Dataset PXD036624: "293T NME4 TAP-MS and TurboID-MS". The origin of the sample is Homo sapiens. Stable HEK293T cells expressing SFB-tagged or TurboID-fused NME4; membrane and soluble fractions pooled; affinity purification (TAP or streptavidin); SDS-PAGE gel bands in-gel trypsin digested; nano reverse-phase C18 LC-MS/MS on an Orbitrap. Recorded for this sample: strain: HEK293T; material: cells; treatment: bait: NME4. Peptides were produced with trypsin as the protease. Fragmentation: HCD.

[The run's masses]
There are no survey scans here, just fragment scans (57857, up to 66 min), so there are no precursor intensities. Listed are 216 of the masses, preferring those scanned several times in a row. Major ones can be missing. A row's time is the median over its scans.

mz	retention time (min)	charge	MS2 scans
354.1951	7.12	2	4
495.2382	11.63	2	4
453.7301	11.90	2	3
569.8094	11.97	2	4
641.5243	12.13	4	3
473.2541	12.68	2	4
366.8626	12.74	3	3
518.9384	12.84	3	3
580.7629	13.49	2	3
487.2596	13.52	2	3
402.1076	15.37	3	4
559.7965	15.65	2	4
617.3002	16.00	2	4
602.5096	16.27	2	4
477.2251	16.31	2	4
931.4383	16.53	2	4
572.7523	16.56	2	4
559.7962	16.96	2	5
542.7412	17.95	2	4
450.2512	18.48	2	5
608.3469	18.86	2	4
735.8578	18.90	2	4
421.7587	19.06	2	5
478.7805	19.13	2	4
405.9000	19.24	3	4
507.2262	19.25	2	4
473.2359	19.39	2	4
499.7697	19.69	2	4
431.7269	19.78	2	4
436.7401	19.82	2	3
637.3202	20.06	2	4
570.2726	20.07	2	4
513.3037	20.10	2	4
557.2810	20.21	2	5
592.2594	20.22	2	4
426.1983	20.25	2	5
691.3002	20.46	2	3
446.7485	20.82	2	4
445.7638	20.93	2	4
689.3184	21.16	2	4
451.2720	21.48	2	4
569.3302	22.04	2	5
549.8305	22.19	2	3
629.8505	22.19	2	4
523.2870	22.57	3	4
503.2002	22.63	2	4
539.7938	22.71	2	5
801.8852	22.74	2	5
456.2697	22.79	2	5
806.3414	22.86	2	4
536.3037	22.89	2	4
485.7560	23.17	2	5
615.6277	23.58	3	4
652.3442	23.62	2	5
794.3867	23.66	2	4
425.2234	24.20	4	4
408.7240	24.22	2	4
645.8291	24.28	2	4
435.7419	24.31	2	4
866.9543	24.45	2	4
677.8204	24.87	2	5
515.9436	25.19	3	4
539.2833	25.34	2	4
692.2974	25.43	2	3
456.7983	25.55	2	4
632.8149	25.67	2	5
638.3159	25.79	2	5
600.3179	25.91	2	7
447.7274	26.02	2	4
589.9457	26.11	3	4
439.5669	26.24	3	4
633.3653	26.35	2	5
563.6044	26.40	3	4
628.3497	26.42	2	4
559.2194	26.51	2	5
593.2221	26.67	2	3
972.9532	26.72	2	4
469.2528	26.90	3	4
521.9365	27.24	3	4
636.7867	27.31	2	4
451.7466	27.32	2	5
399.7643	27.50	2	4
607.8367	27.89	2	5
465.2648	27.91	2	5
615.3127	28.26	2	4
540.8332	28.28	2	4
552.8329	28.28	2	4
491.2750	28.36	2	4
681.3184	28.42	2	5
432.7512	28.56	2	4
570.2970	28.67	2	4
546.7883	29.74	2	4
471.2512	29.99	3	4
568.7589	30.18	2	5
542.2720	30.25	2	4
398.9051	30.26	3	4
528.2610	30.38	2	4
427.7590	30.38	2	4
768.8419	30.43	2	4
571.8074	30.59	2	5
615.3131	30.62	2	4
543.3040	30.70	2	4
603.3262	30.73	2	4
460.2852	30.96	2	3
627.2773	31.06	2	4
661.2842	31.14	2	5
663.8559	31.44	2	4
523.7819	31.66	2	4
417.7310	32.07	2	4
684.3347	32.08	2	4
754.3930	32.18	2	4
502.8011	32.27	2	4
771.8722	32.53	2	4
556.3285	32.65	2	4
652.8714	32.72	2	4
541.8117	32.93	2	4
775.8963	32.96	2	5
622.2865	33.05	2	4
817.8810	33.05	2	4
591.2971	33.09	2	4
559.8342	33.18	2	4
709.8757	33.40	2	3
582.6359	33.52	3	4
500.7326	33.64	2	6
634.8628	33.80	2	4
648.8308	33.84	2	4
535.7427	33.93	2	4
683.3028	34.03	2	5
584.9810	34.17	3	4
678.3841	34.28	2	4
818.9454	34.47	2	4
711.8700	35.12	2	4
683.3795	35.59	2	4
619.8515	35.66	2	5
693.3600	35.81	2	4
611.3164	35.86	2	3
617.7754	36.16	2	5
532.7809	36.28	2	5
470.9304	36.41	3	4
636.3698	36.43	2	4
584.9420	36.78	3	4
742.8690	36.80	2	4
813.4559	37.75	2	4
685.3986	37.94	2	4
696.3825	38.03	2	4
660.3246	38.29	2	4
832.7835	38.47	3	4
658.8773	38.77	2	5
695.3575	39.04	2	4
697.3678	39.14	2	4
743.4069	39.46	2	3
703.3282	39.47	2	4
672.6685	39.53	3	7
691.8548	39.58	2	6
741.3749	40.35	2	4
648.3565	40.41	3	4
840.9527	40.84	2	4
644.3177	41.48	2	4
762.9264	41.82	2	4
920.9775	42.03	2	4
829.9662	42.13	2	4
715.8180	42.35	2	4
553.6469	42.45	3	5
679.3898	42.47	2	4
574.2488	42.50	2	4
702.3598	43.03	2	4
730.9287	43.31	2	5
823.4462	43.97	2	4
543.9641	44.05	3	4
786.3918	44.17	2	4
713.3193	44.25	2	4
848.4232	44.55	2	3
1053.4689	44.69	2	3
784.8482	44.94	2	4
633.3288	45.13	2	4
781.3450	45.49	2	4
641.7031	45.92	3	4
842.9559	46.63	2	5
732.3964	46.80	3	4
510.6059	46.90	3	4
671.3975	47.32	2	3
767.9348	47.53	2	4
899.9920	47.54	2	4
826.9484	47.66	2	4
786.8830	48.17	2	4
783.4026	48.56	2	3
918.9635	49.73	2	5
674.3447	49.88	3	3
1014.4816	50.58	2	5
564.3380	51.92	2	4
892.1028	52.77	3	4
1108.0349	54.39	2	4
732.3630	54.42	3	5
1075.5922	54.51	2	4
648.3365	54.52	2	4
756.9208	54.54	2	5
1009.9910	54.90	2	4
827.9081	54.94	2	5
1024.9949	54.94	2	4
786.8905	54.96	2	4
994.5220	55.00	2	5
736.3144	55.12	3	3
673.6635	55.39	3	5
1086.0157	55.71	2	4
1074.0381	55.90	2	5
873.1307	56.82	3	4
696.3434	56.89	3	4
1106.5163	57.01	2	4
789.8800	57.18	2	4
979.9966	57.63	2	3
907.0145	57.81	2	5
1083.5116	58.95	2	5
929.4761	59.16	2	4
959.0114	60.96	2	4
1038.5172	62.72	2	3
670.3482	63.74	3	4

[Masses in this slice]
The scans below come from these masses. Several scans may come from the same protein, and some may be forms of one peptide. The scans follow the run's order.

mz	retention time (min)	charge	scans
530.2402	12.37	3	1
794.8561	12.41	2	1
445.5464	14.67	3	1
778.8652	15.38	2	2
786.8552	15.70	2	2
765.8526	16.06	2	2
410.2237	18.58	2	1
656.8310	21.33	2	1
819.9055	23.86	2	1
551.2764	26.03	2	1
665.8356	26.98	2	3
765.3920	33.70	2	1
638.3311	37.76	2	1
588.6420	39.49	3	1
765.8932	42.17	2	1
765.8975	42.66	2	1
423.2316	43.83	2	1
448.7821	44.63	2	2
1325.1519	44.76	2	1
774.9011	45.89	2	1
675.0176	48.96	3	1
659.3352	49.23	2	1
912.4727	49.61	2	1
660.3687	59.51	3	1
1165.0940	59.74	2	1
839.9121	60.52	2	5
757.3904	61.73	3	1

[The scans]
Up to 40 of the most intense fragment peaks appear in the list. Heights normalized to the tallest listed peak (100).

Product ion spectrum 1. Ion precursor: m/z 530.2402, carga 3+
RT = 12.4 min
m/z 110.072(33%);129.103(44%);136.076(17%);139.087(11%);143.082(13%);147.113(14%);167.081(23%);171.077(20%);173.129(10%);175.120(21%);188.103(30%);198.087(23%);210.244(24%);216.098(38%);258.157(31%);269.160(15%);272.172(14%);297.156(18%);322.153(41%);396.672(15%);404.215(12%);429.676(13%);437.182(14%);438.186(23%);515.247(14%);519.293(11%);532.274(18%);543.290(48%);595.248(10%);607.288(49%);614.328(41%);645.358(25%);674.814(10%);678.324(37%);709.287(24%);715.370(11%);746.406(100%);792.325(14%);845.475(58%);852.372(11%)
Putative peptide: [+42.0106]-AAHSEGNTTAGLDM[+15.9949]R [toss-up]
Annotated peaks: 110.07 H immonium, 167.08 b2-H2O, 175.12 y1, 258.16 y2-CH4SO, 322.15 b3, 396.67 b8-H2O++, 437.18 y3, 543.29 y5-CH4SO, 595.25 b6, 607.29 y5, 614.33 y6-CH4SO, 678.32 y6, 709.29 b7, 715.37 y7-CH4SO, 792.33 b8-H2O

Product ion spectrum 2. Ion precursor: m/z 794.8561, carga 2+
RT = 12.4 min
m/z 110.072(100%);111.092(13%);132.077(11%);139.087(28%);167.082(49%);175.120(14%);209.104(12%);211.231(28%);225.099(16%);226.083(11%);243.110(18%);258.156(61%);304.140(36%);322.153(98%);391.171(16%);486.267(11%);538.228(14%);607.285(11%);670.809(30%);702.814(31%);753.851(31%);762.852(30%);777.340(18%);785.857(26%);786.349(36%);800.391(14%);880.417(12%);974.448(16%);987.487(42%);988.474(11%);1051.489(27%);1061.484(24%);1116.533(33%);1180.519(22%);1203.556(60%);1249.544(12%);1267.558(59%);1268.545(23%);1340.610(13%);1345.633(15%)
Putative peptide: [+42.0106]-AAHSEGNTTAGLDM[+15.9949]R [likely]
Annotated peaks: 110.07 H immonium, 167.08 b2-H2O, 175.12 y1, 209.10 int. AH, 225.10 int. HS, 258.16 y2-CH4SO, 304.14 b3-H2O, 322.15 b3, 391.17 b4-H2O, 486.27 y4-CH4SO, 538.23 b5, 607.29 y5, 702.81 y13++, 762.85 p-CH4SO++, 785.86 p-H2O++, 786.35 p-NH3++, 880.42 y8, 987.49 y10-CH4SO, 1051.49 y10, 1116.53 y11-CH4SO, 1180.52 y11, 1203.56 y12-CH4SO, 1249.54 b13-H2O, 1267.56 b13

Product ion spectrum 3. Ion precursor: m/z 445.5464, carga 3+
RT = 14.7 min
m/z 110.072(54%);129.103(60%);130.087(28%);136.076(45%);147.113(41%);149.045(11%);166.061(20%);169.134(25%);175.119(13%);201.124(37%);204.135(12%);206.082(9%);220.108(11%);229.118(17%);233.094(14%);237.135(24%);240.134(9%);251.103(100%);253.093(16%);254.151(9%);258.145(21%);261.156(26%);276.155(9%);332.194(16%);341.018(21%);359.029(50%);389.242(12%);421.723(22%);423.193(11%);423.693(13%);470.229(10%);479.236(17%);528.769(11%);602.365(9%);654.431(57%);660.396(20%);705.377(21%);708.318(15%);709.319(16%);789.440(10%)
Putative peptide: DYVDHSETLQK [near certain]
Annotated peaks: 110.07 H immonium, 129.10 y1-H2O, 130.09 y1-NH3, 136.08 Y immonium, 147.11 y1, 251.10 a2, 258.15 y2-NH3, 421.72 y7++, 470.23 y8-H2O++, 479.24 y8++, 528.77 y9++, 705.38 y6

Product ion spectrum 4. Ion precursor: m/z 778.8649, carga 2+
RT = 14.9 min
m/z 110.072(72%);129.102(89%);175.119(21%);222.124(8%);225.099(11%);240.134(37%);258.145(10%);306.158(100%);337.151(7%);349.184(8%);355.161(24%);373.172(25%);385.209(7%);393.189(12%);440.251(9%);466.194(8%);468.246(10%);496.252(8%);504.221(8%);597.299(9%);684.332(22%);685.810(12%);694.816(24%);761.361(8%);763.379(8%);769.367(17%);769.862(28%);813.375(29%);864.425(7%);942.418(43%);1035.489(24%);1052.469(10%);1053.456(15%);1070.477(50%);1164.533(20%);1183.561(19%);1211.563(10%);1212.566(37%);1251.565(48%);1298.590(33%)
Putative peptide: [+26.0157]-AAHSEGNTTAGLDMR [likely]
Annotated peaks: 110.07 H immonium, 175.12 y1, 225.10 int. HS, 306.16 b3, 393.19 b4, 504.22 b5-H2O, 685.81 y13-H2O++, 694.82 y13++, 763.38 y7, 769.86 p-H2O++, 864.43 y8, 1035.49 y10, 1164.53 y11, 1251.57 b13
Further peaks fit a co-eluting peptide: EKDIQEESTFSSR/2 at m/z 778.37, with 258.15 b2, 349.18 y3, 373.17 b3, 496.25 y4, 597.30 y5, 684.33 y6, 813.38 y7, 942.42 y8, 1070.48 y9, 1183.56 y10, 1298.59 y11

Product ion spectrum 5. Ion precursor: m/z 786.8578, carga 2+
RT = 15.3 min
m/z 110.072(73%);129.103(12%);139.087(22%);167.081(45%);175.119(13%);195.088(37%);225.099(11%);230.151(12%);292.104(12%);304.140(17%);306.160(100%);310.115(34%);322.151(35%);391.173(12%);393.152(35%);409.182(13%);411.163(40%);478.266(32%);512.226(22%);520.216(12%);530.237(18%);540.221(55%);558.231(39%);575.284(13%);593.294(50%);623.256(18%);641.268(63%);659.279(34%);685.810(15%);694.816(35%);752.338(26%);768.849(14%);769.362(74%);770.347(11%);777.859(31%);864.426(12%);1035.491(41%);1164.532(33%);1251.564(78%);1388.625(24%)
Putative peptide: [+42.0106]-AAHSEGNTTAGLDMR [likely]
Annotated peaks: 110.07 H immonium, 167.08 b2-H2O, 175.12 y1, 225.10 int. HS, 304.14 b3-H2O, 306.16 y2, 322.15 b3, 391.17 b4-H2O, 409.18 b4, 411.16 int. HSEG, 685.81 y13-H2O++, 694.82 y13++, 777.86 p-H2O++, 864.43 y8, 1035.49 y10, 1164.53 y11, 1251.56 y12, 1388.63 y13

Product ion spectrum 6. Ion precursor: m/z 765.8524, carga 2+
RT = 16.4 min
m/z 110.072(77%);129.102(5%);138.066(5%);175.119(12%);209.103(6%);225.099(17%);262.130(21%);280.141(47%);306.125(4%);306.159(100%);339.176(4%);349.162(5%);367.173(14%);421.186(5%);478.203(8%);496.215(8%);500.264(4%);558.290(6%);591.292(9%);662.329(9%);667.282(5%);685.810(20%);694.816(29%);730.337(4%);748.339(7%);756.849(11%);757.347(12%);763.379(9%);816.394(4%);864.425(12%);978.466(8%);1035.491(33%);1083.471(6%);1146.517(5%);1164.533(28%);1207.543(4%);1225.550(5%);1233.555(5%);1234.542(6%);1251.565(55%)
Putative peptide: AAHSEGNTTAGLDMR [near certain]
Annotated peaks: 110.07 H immonium, 175.12 y1, 209.10 int. AH, 225.10 int. HS, 262.13 b3-H2O, 280.14 b3, 306.16 y2, 339.18 a4, 349.16 b4-H2O, 367.17 b4, 421.19 y3, 478.20 b5-H2O, 496.22 b5, 591.29 y5, 662.33 y6, 667.28 b7, 685.81 y13-H2O++, 694.82 y13++, 730.34 y14++, 756.85 p-H2O++, 757.35 p-H2O++ iso1, 763.38 y7, 864.43 y8, 978.47 y9, 1035.49 y10, 1146.52 y11-H2O, 1164.53 y11, 1207.54 b13-H2O, 1225.55 b13, 1233.56 y12-H2O, 1234.54 y12-NH3, 1251.57 y12

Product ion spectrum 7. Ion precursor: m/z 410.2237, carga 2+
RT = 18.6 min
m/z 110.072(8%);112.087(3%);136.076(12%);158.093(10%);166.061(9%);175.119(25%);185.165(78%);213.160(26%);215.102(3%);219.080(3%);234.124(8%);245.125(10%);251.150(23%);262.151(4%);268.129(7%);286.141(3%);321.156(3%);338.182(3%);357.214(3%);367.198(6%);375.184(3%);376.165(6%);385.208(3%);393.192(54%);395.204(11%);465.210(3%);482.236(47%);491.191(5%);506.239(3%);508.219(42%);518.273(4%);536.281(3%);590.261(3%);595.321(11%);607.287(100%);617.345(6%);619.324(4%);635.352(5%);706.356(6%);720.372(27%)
Putative peptide: VLVDMSR [near certain]
Annotated peaks: 112.09 R-NH3 immonium, 158.09 y1-NH3, 175.12 y1, 185.17 a2, 213.16 b2, 215.10 int. VD, 219.08 int. MS, 245.13 y2-NH3, 262.15 y2, 375.18 y3-H2O, 376.17 y3-NH3, 393.19 y3, 491.19 y4-NH3, 508.22 y4, 590.26 y5-NH3, 607.29 y5, 720.37 y6
Further peaks fit a co-eluting peptide: IHPTSVISGYR/3 at m/z 410.56, with 251.15 b2, 338.18 y2, 395.20 y3, 482.24 y4, 536.28 b5, 595.32 y5, 635.35 b6

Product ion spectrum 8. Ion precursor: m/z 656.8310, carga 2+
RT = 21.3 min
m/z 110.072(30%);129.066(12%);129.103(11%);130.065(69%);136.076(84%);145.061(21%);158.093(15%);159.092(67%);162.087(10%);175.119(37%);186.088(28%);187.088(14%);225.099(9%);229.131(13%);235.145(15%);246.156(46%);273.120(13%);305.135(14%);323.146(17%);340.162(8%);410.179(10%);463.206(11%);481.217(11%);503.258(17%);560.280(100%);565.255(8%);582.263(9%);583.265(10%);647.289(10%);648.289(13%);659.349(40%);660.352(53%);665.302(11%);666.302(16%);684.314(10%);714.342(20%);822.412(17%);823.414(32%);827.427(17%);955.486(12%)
Putative peptide: GATQQILD[-18.0106]EAER [long shot] / GATQQILDE[-18.0106]AER [long shot] / GATQQILDEAE[-18.0106]R [long shot]
Too few site-determining ions to place the modification firmly.
Annotated peaks (best match): 129.07 b2, 158.09 y1-NH3, 175.12 y1, 340.16 b4-H2O, 714.34 y6, 827.43 y7, 955.49 y8

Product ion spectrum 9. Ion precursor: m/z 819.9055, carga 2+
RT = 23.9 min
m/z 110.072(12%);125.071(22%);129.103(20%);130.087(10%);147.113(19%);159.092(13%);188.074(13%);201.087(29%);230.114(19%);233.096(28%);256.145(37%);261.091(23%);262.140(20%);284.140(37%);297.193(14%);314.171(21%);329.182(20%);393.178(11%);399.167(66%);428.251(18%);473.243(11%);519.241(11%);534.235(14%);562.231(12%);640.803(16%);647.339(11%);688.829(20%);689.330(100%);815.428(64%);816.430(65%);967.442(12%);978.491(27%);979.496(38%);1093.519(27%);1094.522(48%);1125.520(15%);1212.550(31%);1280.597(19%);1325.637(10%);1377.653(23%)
Putative peptide: EALLSSAVDHGSD[-18.0106]EVK [long shot] / EALLSSAVD[-18.0106]HGSDEVK [long shot] / EALLSSAVDHGS[-18.0106]DEVK [long shot]
Too few site-determining ions to place the modification firmly.
Annotated peaks (best match): 110.07 H immonium, 129.10 y1-H2O, 130.09 y1-NH3, 147.11 y1, 201.09 b2, 314.17 b3, 967.44 y9, 1125.52 y11, 1212.55 y12, 1325.64 y13

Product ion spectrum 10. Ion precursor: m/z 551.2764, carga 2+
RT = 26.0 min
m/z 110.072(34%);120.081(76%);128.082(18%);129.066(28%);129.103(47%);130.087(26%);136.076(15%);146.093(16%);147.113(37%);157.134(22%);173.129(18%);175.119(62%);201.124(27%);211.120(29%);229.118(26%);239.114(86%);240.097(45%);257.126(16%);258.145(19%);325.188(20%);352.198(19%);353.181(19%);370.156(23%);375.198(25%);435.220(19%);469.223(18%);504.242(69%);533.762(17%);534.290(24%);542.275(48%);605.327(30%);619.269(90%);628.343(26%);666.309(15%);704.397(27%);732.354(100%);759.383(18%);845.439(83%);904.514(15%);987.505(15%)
Putative peptide: QQILDEAER [very likely]
Annotated peaks: 175.12 y1, 201.12 int. LD-CO, 229.12 int. LD, 239.11 b2-H2O, 240.10 b2-NH3, 257.13 b2, 352.20 b3-H2O, 353.18 b3-NH3, 375.20 y3, 504.24 y4, 542.28 p-H2O++, 619.27 y5, 732.35 y6, 845.44 y7

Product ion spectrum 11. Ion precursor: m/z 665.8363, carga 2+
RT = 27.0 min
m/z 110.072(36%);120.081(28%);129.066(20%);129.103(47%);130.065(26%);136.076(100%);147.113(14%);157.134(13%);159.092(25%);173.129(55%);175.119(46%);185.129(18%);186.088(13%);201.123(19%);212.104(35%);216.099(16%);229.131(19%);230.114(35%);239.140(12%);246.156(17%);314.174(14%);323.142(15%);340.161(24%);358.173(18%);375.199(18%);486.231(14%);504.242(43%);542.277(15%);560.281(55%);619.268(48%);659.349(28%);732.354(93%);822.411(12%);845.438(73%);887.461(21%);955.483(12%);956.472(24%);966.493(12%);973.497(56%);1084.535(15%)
Against scan 10, the neutral mass is about 229.12 Da heavier. The peaks in common include scan 10's y1, y3, y4, y5, y6 and y7.
Putative peptide: GATQQILDEAER [near certain]
Annotated peaks: 129.07 b2, 175.12 y1, 212.10 b3-H2O, 230.11 b3, 340.16 b4-H2O, 358.17 b4, 375.20 y3, 486.23 b5, 504.24 y4, 542.28 y9-H2O++, 619.27 y5, 732.35 y6, 845.44 y7, 955.48 y8-H2O, 956.47 b9, 973.50 y8, 1084.54 y9-NH3

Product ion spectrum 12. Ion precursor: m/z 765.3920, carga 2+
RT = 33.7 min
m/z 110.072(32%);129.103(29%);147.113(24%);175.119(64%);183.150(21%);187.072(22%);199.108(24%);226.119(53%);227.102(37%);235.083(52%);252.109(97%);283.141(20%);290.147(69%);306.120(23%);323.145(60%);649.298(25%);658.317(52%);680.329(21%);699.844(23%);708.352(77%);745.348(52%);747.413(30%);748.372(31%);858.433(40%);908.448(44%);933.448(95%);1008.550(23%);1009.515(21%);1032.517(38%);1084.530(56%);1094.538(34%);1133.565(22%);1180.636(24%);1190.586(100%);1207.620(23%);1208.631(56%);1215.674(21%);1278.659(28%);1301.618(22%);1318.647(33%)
Putative peptide: IPQGTVGQVMLDDR via the M+1 peak [very likely]
Annotated peaks: 175.12 y1, 183.15 a2, 283.14 int. PQG, 290.15 y2, 649.30 y5, 699.84 y13-NH3++, 708.35 y13++, 748.37 y6, 933.45 y8, 1032.52 y9, 1133.57 y10, 1190.59 y11, 1301.62 y12-NH3, 1318.65 y12

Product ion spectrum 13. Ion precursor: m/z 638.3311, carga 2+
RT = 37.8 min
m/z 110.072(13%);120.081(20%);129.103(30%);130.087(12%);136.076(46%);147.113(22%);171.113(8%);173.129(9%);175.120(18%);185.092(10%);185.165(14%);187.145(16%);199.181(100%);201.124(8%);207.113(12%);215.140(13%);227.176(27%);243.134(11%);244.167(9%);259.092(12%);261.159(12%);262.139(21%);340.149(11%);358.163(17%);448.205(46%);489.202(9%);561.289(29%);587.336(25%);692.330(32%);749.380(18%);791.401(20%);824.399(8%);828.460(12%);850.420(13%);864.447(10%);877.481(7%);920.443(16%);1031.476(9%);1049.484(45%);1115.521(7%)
Putative peptide: LIEEVMIGEDK [near certain]
Annotated peaks: 129.10 y1-H2O, 130.09 y1-NH3, 147.11 y1, 171.11 int. IG, 199.18 a2, 215.14 int. IE-CO, 227.18 b2, 243.13 int. IE, 259.09 int. EE, 262.14 y2, 340.15 int. EEV-H2O, 358.16 int. EEV, 448.21 y4, 489.20 int. EEVM, 561.29 y5, 692.33 y6, 791.40 y7, 828.46 b7, 920.44 y8, 1031.48 y9-H2O, 1049.48 y9

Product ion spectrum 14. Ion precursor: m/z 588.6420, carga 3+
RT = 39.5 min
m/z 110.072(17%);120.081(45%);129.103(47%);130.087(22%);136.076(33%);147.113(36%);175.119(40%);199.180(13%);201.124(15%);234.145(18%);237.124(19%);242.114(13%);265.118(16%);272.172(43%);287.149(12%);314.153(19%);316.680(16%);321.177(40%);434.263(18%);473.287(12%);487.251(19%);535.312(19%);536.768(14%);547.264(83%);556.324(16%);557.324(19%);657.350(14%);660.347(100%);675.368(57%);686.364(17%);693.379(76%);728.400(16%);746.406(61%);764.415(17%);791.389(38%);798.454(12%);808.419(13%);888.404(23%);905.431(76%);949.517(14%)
Putative peptide: unassigned

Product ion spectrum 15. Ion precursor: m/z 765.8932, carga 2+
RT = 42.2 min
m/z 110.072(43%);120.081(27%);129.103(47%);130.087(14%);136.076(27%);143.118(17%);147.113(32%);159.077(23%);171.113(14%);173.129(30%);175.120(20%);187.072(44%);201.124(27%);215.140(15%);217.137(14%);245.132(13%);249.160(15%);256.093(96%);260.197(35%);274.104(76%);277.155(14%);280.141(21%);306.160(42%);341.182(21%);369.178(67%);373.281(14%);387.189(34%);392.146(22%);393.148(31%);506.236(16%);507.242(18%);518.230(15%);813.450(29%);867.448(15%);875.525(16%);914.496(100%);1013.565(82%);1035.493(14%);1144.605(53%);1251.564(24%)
Putative peptide: DASLMVTND[-18.0106]GATILK [toss-up] / DASLMVTNDGAT[-18.0106]ILK [long shot]
Too few site-determining ions to place the modification firmly.
Annotated peaks (best match): 129.10 y1-H2O, 130.09 y1-NH3, 147.11 y1, 159.08 a2, 173.13 int. SL-CO, 187.07 b2, 201.12 int. SL, 215.14 int. TI, 217.14 int. LM-CO, 245.13 int. LM, 256.09 b3-H2O, 260.20 y2, 274.10 b3, 369.18 b4-H2O, 373.28 y3, 387.19 b4, 518.23 b5, 813.45 y8, 914.50 y9, 1013.57 y10, 1144.61 y11

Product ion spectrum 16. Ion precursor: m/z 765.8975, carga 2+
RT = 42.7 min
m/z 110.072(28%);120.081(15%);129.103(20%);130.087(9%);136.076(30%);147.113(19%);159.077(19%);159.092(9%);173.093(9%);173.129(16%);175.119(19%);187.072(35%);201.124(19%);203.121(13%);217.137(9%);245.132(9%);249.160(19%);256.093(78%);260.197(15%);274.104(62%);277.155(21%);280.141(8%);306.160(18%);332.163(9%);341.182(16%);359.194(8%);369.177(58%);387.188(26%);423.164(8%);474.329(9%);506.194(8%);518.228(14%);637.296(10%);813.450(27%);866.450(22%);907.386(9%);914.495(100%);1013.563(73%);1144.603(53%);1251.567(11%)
Putative peptide: DASLMVTND[-18.0106]GATILK [likely]
Annotated peaks: 129.10 y1-H2O, 130.09 y1-NH3, 147.11 y1, 159.08 a2, 173.09 int. AT, 173.13 int. SL-CO, 187.07 b2, 201.12 int. SL, 217.14 int. LM-CO, 245.13 int. LM, 256.09 b3-H2O, 260.20 y2, 274.10 b3, 332.16 int. SLM, 359.19 a4, 369.18 b4-H2O, 387.19 b4, 474.33 y4, 518.23 b5, 813.45 y8, 914.50 y9, 1013.56 y10, 1144.60 y11

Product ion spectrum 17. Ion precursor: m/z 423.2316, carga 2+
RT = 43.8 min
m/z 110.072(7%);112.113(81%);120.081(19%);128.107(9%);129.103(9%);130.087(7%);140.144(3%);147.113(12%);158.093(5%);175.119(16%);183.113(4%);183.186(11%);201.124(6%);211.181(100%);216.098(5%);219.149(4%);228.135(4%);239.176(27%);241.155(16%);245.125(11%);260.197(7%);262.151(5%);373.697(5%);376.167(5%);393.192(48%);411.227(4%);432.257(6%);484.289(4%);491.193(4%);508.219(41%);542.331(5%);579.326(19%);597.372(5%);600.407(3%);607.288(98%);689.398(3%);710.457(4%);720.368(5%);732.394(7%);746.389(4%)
Relative to scan 7, this peptide measures about 26.02 Da heavier. The peaks in common include scan 7's y1, y2, y3, y4, y5 and y6. Moved by the same mass: scan 7's b2 to 239.18.
Putative peptide: [+26.0157]-VLVDMSR [very likely]
Annotated peaks: 158.09 y1-NH3, 175.12 y1, 211.18 a2, 239.18 b2, 245.13 y2-NH3, 262.15 y2, 376.17 y3-NH3, 393.19 y3, 491.19 y4-NH3, 508.22 y4, 607.29 y5, 720.37 y6

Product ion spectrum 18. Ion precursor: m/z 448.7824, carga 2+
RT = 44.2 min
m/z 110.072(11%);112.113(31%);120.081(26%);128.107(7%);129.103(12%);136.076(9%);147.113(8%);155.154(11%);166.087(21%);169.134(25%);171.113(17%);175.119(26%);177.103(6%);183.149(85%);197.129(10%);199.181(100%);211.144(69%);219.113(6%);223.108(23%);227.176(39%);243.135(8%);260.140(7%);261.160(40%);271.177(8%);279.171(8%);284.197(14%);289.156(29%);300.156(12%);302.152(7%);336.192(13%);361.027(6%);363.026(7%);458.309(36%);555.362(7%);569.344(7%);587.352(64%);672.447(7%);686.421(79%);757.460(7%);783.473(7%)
Putative peptide: [+26.0157]-LAVEAVLR [very likely]
Annotated peaks: 112.11 a1, 171.11 int. AV, 175.12 y1, 183.15 a2, 211.14 b2, 271.18 y2-NH3, 284.20 int. AVL, 300.16 int. AVE, 458.31 y4, 569.34 y5-H2O, 587.35 y5, 686.42 y6, 757.46 y7

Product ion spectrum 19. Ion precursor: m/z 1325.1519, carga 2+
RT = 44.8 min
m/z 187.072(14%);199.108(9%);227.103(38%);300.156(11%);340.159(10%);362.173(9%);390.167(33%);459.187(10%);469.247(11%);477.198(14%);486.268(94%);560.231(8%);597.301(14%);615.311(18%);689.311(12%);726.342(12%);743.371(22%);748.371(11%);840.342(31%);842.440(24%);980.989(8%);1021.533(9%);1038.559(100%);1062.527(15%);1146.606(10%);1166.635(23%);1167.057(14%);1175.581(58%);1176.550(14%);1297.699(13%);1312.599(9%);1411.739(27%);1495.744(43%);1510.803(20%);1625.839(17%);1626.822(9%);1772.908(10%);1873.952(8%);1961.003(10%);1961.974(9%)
Putative peptide: DALPEYSTFDVNMKPVVQEPNQK [near certain]
Annotated peaks: 187.07 b2, 199.11 int. PE-CO, 227.10 int. PE, 300.16 b3, 362.17 int. FDV, 390.17 int. PEY, 469.25 y4-NH3, 477.20 int. PEYS, 486.27 y4, 597.30 y5-H2O, 615.31 y5, 689.31 b6, 726.34 y6-NH3, 743.37 y6, 842.44 y7, 980.99 y17++, 1021.53 y9-NH3, 1038.56 y9, 1062.53 y18++, 1167.06 y20-NH3++, 1175.58 y20++, 1297.70 y11, 1411.74 y12, 1510.80 y13, 1625.84 y14, 1772.91 y15, 1873.95 y16, 1961.00 y17

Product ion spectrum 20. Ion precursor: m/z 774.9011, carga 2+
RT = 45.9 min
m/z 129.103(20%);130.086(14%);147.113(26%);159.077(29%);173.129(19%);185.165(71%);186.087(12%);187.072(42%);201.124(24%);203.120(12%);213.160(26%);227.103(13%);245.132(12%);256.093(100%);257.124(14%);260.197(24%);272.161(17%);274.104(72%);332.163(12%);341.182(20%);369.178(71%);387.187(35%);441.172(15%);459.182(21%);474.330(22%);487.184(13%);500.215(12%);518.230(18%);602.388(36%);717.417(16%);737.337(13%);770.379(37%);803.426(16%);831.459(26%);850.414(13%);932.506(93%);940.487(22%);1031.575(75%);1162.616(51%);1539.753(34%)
Putative peptide: DASLMVTNDGATILK [near certain]
Annotated peaks: 129.10 y1-H2O, 130.09 y1-NH3, 147.11 y1, 159.08 a2, 173.13 int. SL-CO, 187.07 b2, 201.12 int. SL, 245.13 int. LM, 256.09 b3-H2O, 260.20 y2, 272.16 int. ASL, 274.10 b3, 332.16 int. SLM, 369.18 b4-H2O, 387.19 b4, 474.33 y4, 500.22 b5-H2O, 518.23 b5, 602.39 y6, 717.42 y7, 831.46 y8, 932.51 y9, 1031.58 y10, 1162.62 y11

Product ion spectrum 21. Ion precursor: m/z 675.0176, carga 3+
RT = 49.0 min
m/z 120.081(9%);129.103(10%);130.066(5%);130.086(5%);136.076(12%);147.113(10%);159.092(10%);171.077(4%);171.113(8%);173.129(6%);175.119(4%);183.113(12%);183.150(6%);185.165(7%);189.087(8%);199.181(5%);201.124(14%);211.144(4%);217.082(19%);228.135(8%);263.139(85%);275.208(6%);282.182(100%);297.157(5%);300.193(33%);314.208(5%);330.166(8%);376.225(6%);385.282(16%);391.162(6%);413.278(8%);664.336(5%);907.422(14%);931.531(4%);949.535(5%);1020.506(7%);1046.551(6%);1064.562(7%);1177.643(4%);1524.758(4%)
Putative peptide: unassigned

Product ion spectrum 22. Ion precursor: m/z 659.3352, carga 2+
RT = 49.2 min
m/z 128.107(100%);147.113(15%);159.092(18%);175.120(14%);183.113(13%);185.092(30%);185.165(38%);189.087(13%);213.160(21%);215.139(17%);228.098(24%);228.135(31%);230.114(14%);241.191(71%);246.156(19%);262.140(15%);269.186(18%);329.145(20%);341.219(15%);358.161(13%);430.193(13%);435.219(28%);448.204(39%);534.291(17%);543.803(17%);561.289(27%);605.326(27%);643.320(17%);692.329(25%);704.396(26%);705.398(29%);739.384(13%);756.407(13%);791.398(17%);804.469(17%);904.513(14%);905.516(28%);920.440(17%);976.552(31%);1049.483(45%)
Compared with scan 13, the neutral mass is about 42.01 Da heavier. Recurring here: scan 13's y1, y2, y4, y5, y6, y7, y8 and y9. Shifted by that mass: that scan's b2 to 269.19.
Putative peptide: [+42.0106]-LIEEVMIGEDK [likely]
Annotated peaks: 128.11 a1, 147.11 y1, 241.19 a2, 262.14 y2, 269.19 b2, 358.16 int. EEV, 430.19 y4-H2O, 448.20 y4, 561.29 y5, 692.33 y6, 791.40 y7, 920.44 y8, 1049.48 y9

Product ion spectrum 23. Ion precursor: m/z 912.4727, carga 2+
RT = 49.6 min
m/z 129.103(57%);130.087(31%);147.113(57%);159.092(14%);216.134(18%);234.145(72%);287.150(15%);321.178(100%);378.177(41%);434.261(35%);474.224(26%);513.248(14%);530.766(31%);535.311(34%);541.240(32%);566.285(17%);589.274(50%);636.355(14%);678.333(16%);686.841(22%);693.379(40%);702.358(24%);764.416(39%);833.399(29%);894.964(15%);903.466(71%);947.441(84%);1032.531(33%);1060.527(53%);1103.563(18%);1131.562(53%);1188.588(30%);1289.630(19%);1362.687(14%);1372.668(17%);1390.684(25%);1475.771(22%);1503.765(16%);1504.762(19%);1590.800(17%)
Putative peptide: unidentified

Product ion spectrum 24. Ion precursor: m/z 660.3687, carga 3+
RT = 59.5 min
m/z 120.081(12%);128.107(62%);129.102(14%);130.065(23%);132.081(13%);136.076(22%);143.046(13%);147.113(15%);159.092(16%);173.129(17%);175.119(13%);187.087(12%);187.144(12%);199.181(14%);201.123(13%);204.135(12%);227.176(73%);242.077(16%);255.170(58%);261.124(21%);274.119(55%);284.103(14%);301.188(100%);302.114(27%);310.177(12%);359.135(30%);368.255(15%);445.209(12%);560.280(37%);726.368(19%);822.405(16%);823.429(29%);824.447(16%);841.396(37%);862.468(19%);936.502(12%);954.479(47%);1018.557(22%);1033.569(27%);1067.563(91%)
Putative peptide: PRPSVEPARVSKEATAPGK via the M+2 peak [long shot] / LLTGSLEPVKENMKVYR via the M+2 peak [long shot]
The fragments do not clearly separate these candidates.
Annotated peaks (best match): 129.10 y1-H2O, 147.11 y1, 204.14 y2, 301.19 y3, 862.47 y17++

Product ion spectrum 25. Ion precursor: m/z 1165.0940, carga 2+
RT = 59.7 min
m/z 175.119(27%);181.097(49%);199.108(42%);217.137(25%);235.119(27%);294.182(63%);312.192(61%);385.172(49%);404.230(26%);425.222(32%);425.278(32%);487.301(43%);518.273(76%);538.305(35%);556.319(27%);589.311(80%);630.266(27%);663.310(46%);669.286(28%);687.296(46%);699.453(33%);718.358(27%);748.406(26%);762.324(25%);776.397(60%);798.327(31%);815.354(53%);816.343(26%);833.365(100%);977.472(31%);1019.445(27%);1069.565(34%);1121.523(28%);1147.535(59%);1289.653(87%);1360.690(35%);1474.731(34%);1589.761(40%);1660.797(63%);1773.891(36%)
Putative peptide: MLPTIIADNAGYD[-18.0106]SADLVAQLR [long shot] / MLPTIIADNAGYDSAD[-18.0106]LVAQLR [long shot] / MLPTIIADNAGYDS[-18.0106]ADLVAQLR [long shot]
Too few site-determining ions to place the modification firmly.
Annotated peaks (best match): 175.12 y1, 217.14 a2, 294.18 int. LPT-H2O, 312.19 int. LPT, 425.22 b4-H2O, 425.28 int. LPTI, 487.30 y4, 538.31 b5-H2O, 556.32 b5, 699.45 y6, 1069.57 y10, 1289.65 y12, 1360.69 y13, 1474.73 y14, 1589.76 y15, 1660.80 y16, 1773.89 y17

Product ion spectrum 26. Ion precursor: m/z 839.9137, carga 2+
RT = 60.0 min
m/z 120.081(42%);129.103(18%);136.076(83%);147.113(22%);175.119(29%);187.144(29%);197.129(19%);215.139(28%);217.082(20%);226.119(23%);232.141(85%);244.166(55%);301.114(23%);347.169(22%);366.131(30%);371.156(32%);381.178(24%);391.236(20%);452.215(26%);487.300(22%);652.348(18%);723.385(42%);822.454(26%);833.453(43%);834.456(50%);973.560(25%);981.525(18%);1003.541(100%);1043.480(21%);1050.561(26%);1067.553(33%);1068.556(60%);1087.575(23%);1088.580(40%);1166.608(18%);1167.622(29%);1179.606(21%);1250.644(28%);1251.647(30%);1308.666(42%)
Putative peptide: ADNAGYDSADLVAQLR [likely]
Annotated peaks: 136.08 Y immonium, 175.12 y1, 301.11 b3, 487.30 y4, 1087.58 y10, 1250.64 y11, 1251.65 y11 iso1

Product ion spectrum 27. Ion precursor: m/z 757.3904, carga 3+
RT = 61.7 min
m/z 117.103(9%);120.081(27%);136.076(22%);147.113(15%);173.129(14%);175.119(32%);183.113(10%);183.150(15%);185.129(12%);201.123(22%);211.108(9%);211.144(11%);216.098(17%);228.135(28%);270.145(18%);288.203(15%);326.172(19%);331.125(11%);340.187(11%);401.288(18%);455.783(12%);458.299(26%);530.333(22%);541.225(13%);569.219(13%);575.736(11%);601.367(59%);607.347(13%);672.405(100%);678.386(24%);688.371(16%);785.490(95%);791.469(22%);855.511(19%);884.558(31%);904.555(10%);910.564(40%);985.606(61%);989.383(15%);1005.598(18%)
Putative peptide: VQD[-18.0106]DEVGDGTTSVTVLAAELLR [long shot] / VQDD[-18.0106]EVGDGTTSVTVLAAELLR [long shot] / VQDDE[-18.0106]VGDGTTSVTVLAAELLR [long shot] / VQDDEVGD[-18.0106]GTTSVTVLAAELLR [long shot]
Too few site-determining ions to place the modification firmly.
Annotated peaks (best match): 173.13 int. VT-CO, 175.12 y1, 183.11 int. VT-H2O, 185.13 int. LA, 201.12 int. VT, 211.11 b2-NH3, 228.14 b2, 288.20 y2, 331.13 int. GDGT, 401.29 y3, 530.33 y4, 541.23 a5, 569.22 b5, 601.37 y5, 672.41 y6, 785.49 y7, 884.56 y8, 985.61 y9

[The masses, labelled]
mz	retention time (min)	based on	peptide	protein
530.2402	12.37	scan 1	[+42.0106]-AAHSEGNTTAGLDM[+15.9949]R (only a guess)	CCT2, if the peptide is right
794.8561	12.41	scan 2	[+42.0106]-AAHSEGNTTAGLDM[+15.9949]R (uncertain)	CCT2, if the peptide is right
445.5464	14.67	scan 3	DYVDHSETLQK	MTERF3
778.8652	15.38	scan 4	[+26.0157]-AAHSEGNTTAGLDMR (uncertain)	CCT2, if the peptide is right
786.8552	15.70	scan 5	[+42.0106]-AAHSEGNTTAGLDMR (uncertain)	CCT2, if the peptide is right
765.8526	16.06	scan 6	AAHSEGNTTAGLDMR	CCT2
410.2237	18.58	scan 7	VLVDMSR	CCT2
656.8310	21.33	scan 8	GATQQILD[-18.0106]EAER (only a guess)	CCT2, if the peptide is right
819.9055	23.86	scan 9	EALLSSAVDHGSD[-18.0106]EVK (only a guess)	CCT2, if the peptide is right
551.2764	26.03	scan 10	QQILDEAER	CCT2
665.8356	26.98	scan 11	GATQQILDEAER	CCT2
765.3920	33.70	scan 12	IPQGTVGQVMLDDR via the M+1 peak	-
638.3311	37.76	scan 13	LIEEVMIGEDK	CCT2
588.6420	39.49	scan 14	no label	-
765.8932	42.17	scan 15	DASLMVTND[-18.0106]GATILK (site uncertain)	CCT2
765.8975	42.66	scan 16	DASLMVTND[-18.0106]GATILK (uncertain)	CCT2, if the peptide is right
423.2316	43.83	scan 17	[+26.0157]-VLVDMSR	CCT2
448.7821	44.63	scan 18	[+26.0157]-LAVEAVLR	CCT2
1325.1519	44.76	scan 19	DALPEYSTFDVNMKPVVQEPNQK	MRPL19
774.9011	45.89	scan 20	DASLMVTNDGATILK	CCT2
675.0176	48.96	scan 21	no label	-
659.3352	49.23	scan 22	[+42.0106]-LIEEVMIGEDK (uncertain)	CCT2, if the peptide is right
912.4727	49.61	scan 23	no label	-
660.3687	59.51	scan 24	PRPSVEPARVSKEATAPGK via the M+2 peak (only a guess)	-
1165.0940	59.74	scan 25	MLPTIIADNAGYD[-18.0106]SADLVAQLR (only a guess)	CCT2, if the peptide is right
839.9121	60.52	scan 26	ADNAGYDSADLVAQLR (uncertain)	CCT2, if the peptide is right
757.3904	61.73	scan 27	VQD[-18.0106]DEVGDGTTSVTVLAAELLR (only a guess)	CCT2, if the peptide is right

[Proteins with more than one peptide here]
- Scans 6, 7, 10, 11, 13, 15, 17, 18 and 20: 7 peptides of T-complex protein 1 subunit beta (CCT2, P78371). These scans cover residues 58-72, 83-89, 182-189, 348-358, 377-388 and 467-481 of its 535 residues. Scans 1, 2, 4, 5, 8, 9, 16, 22, 25, 26 and 27 may belong here too.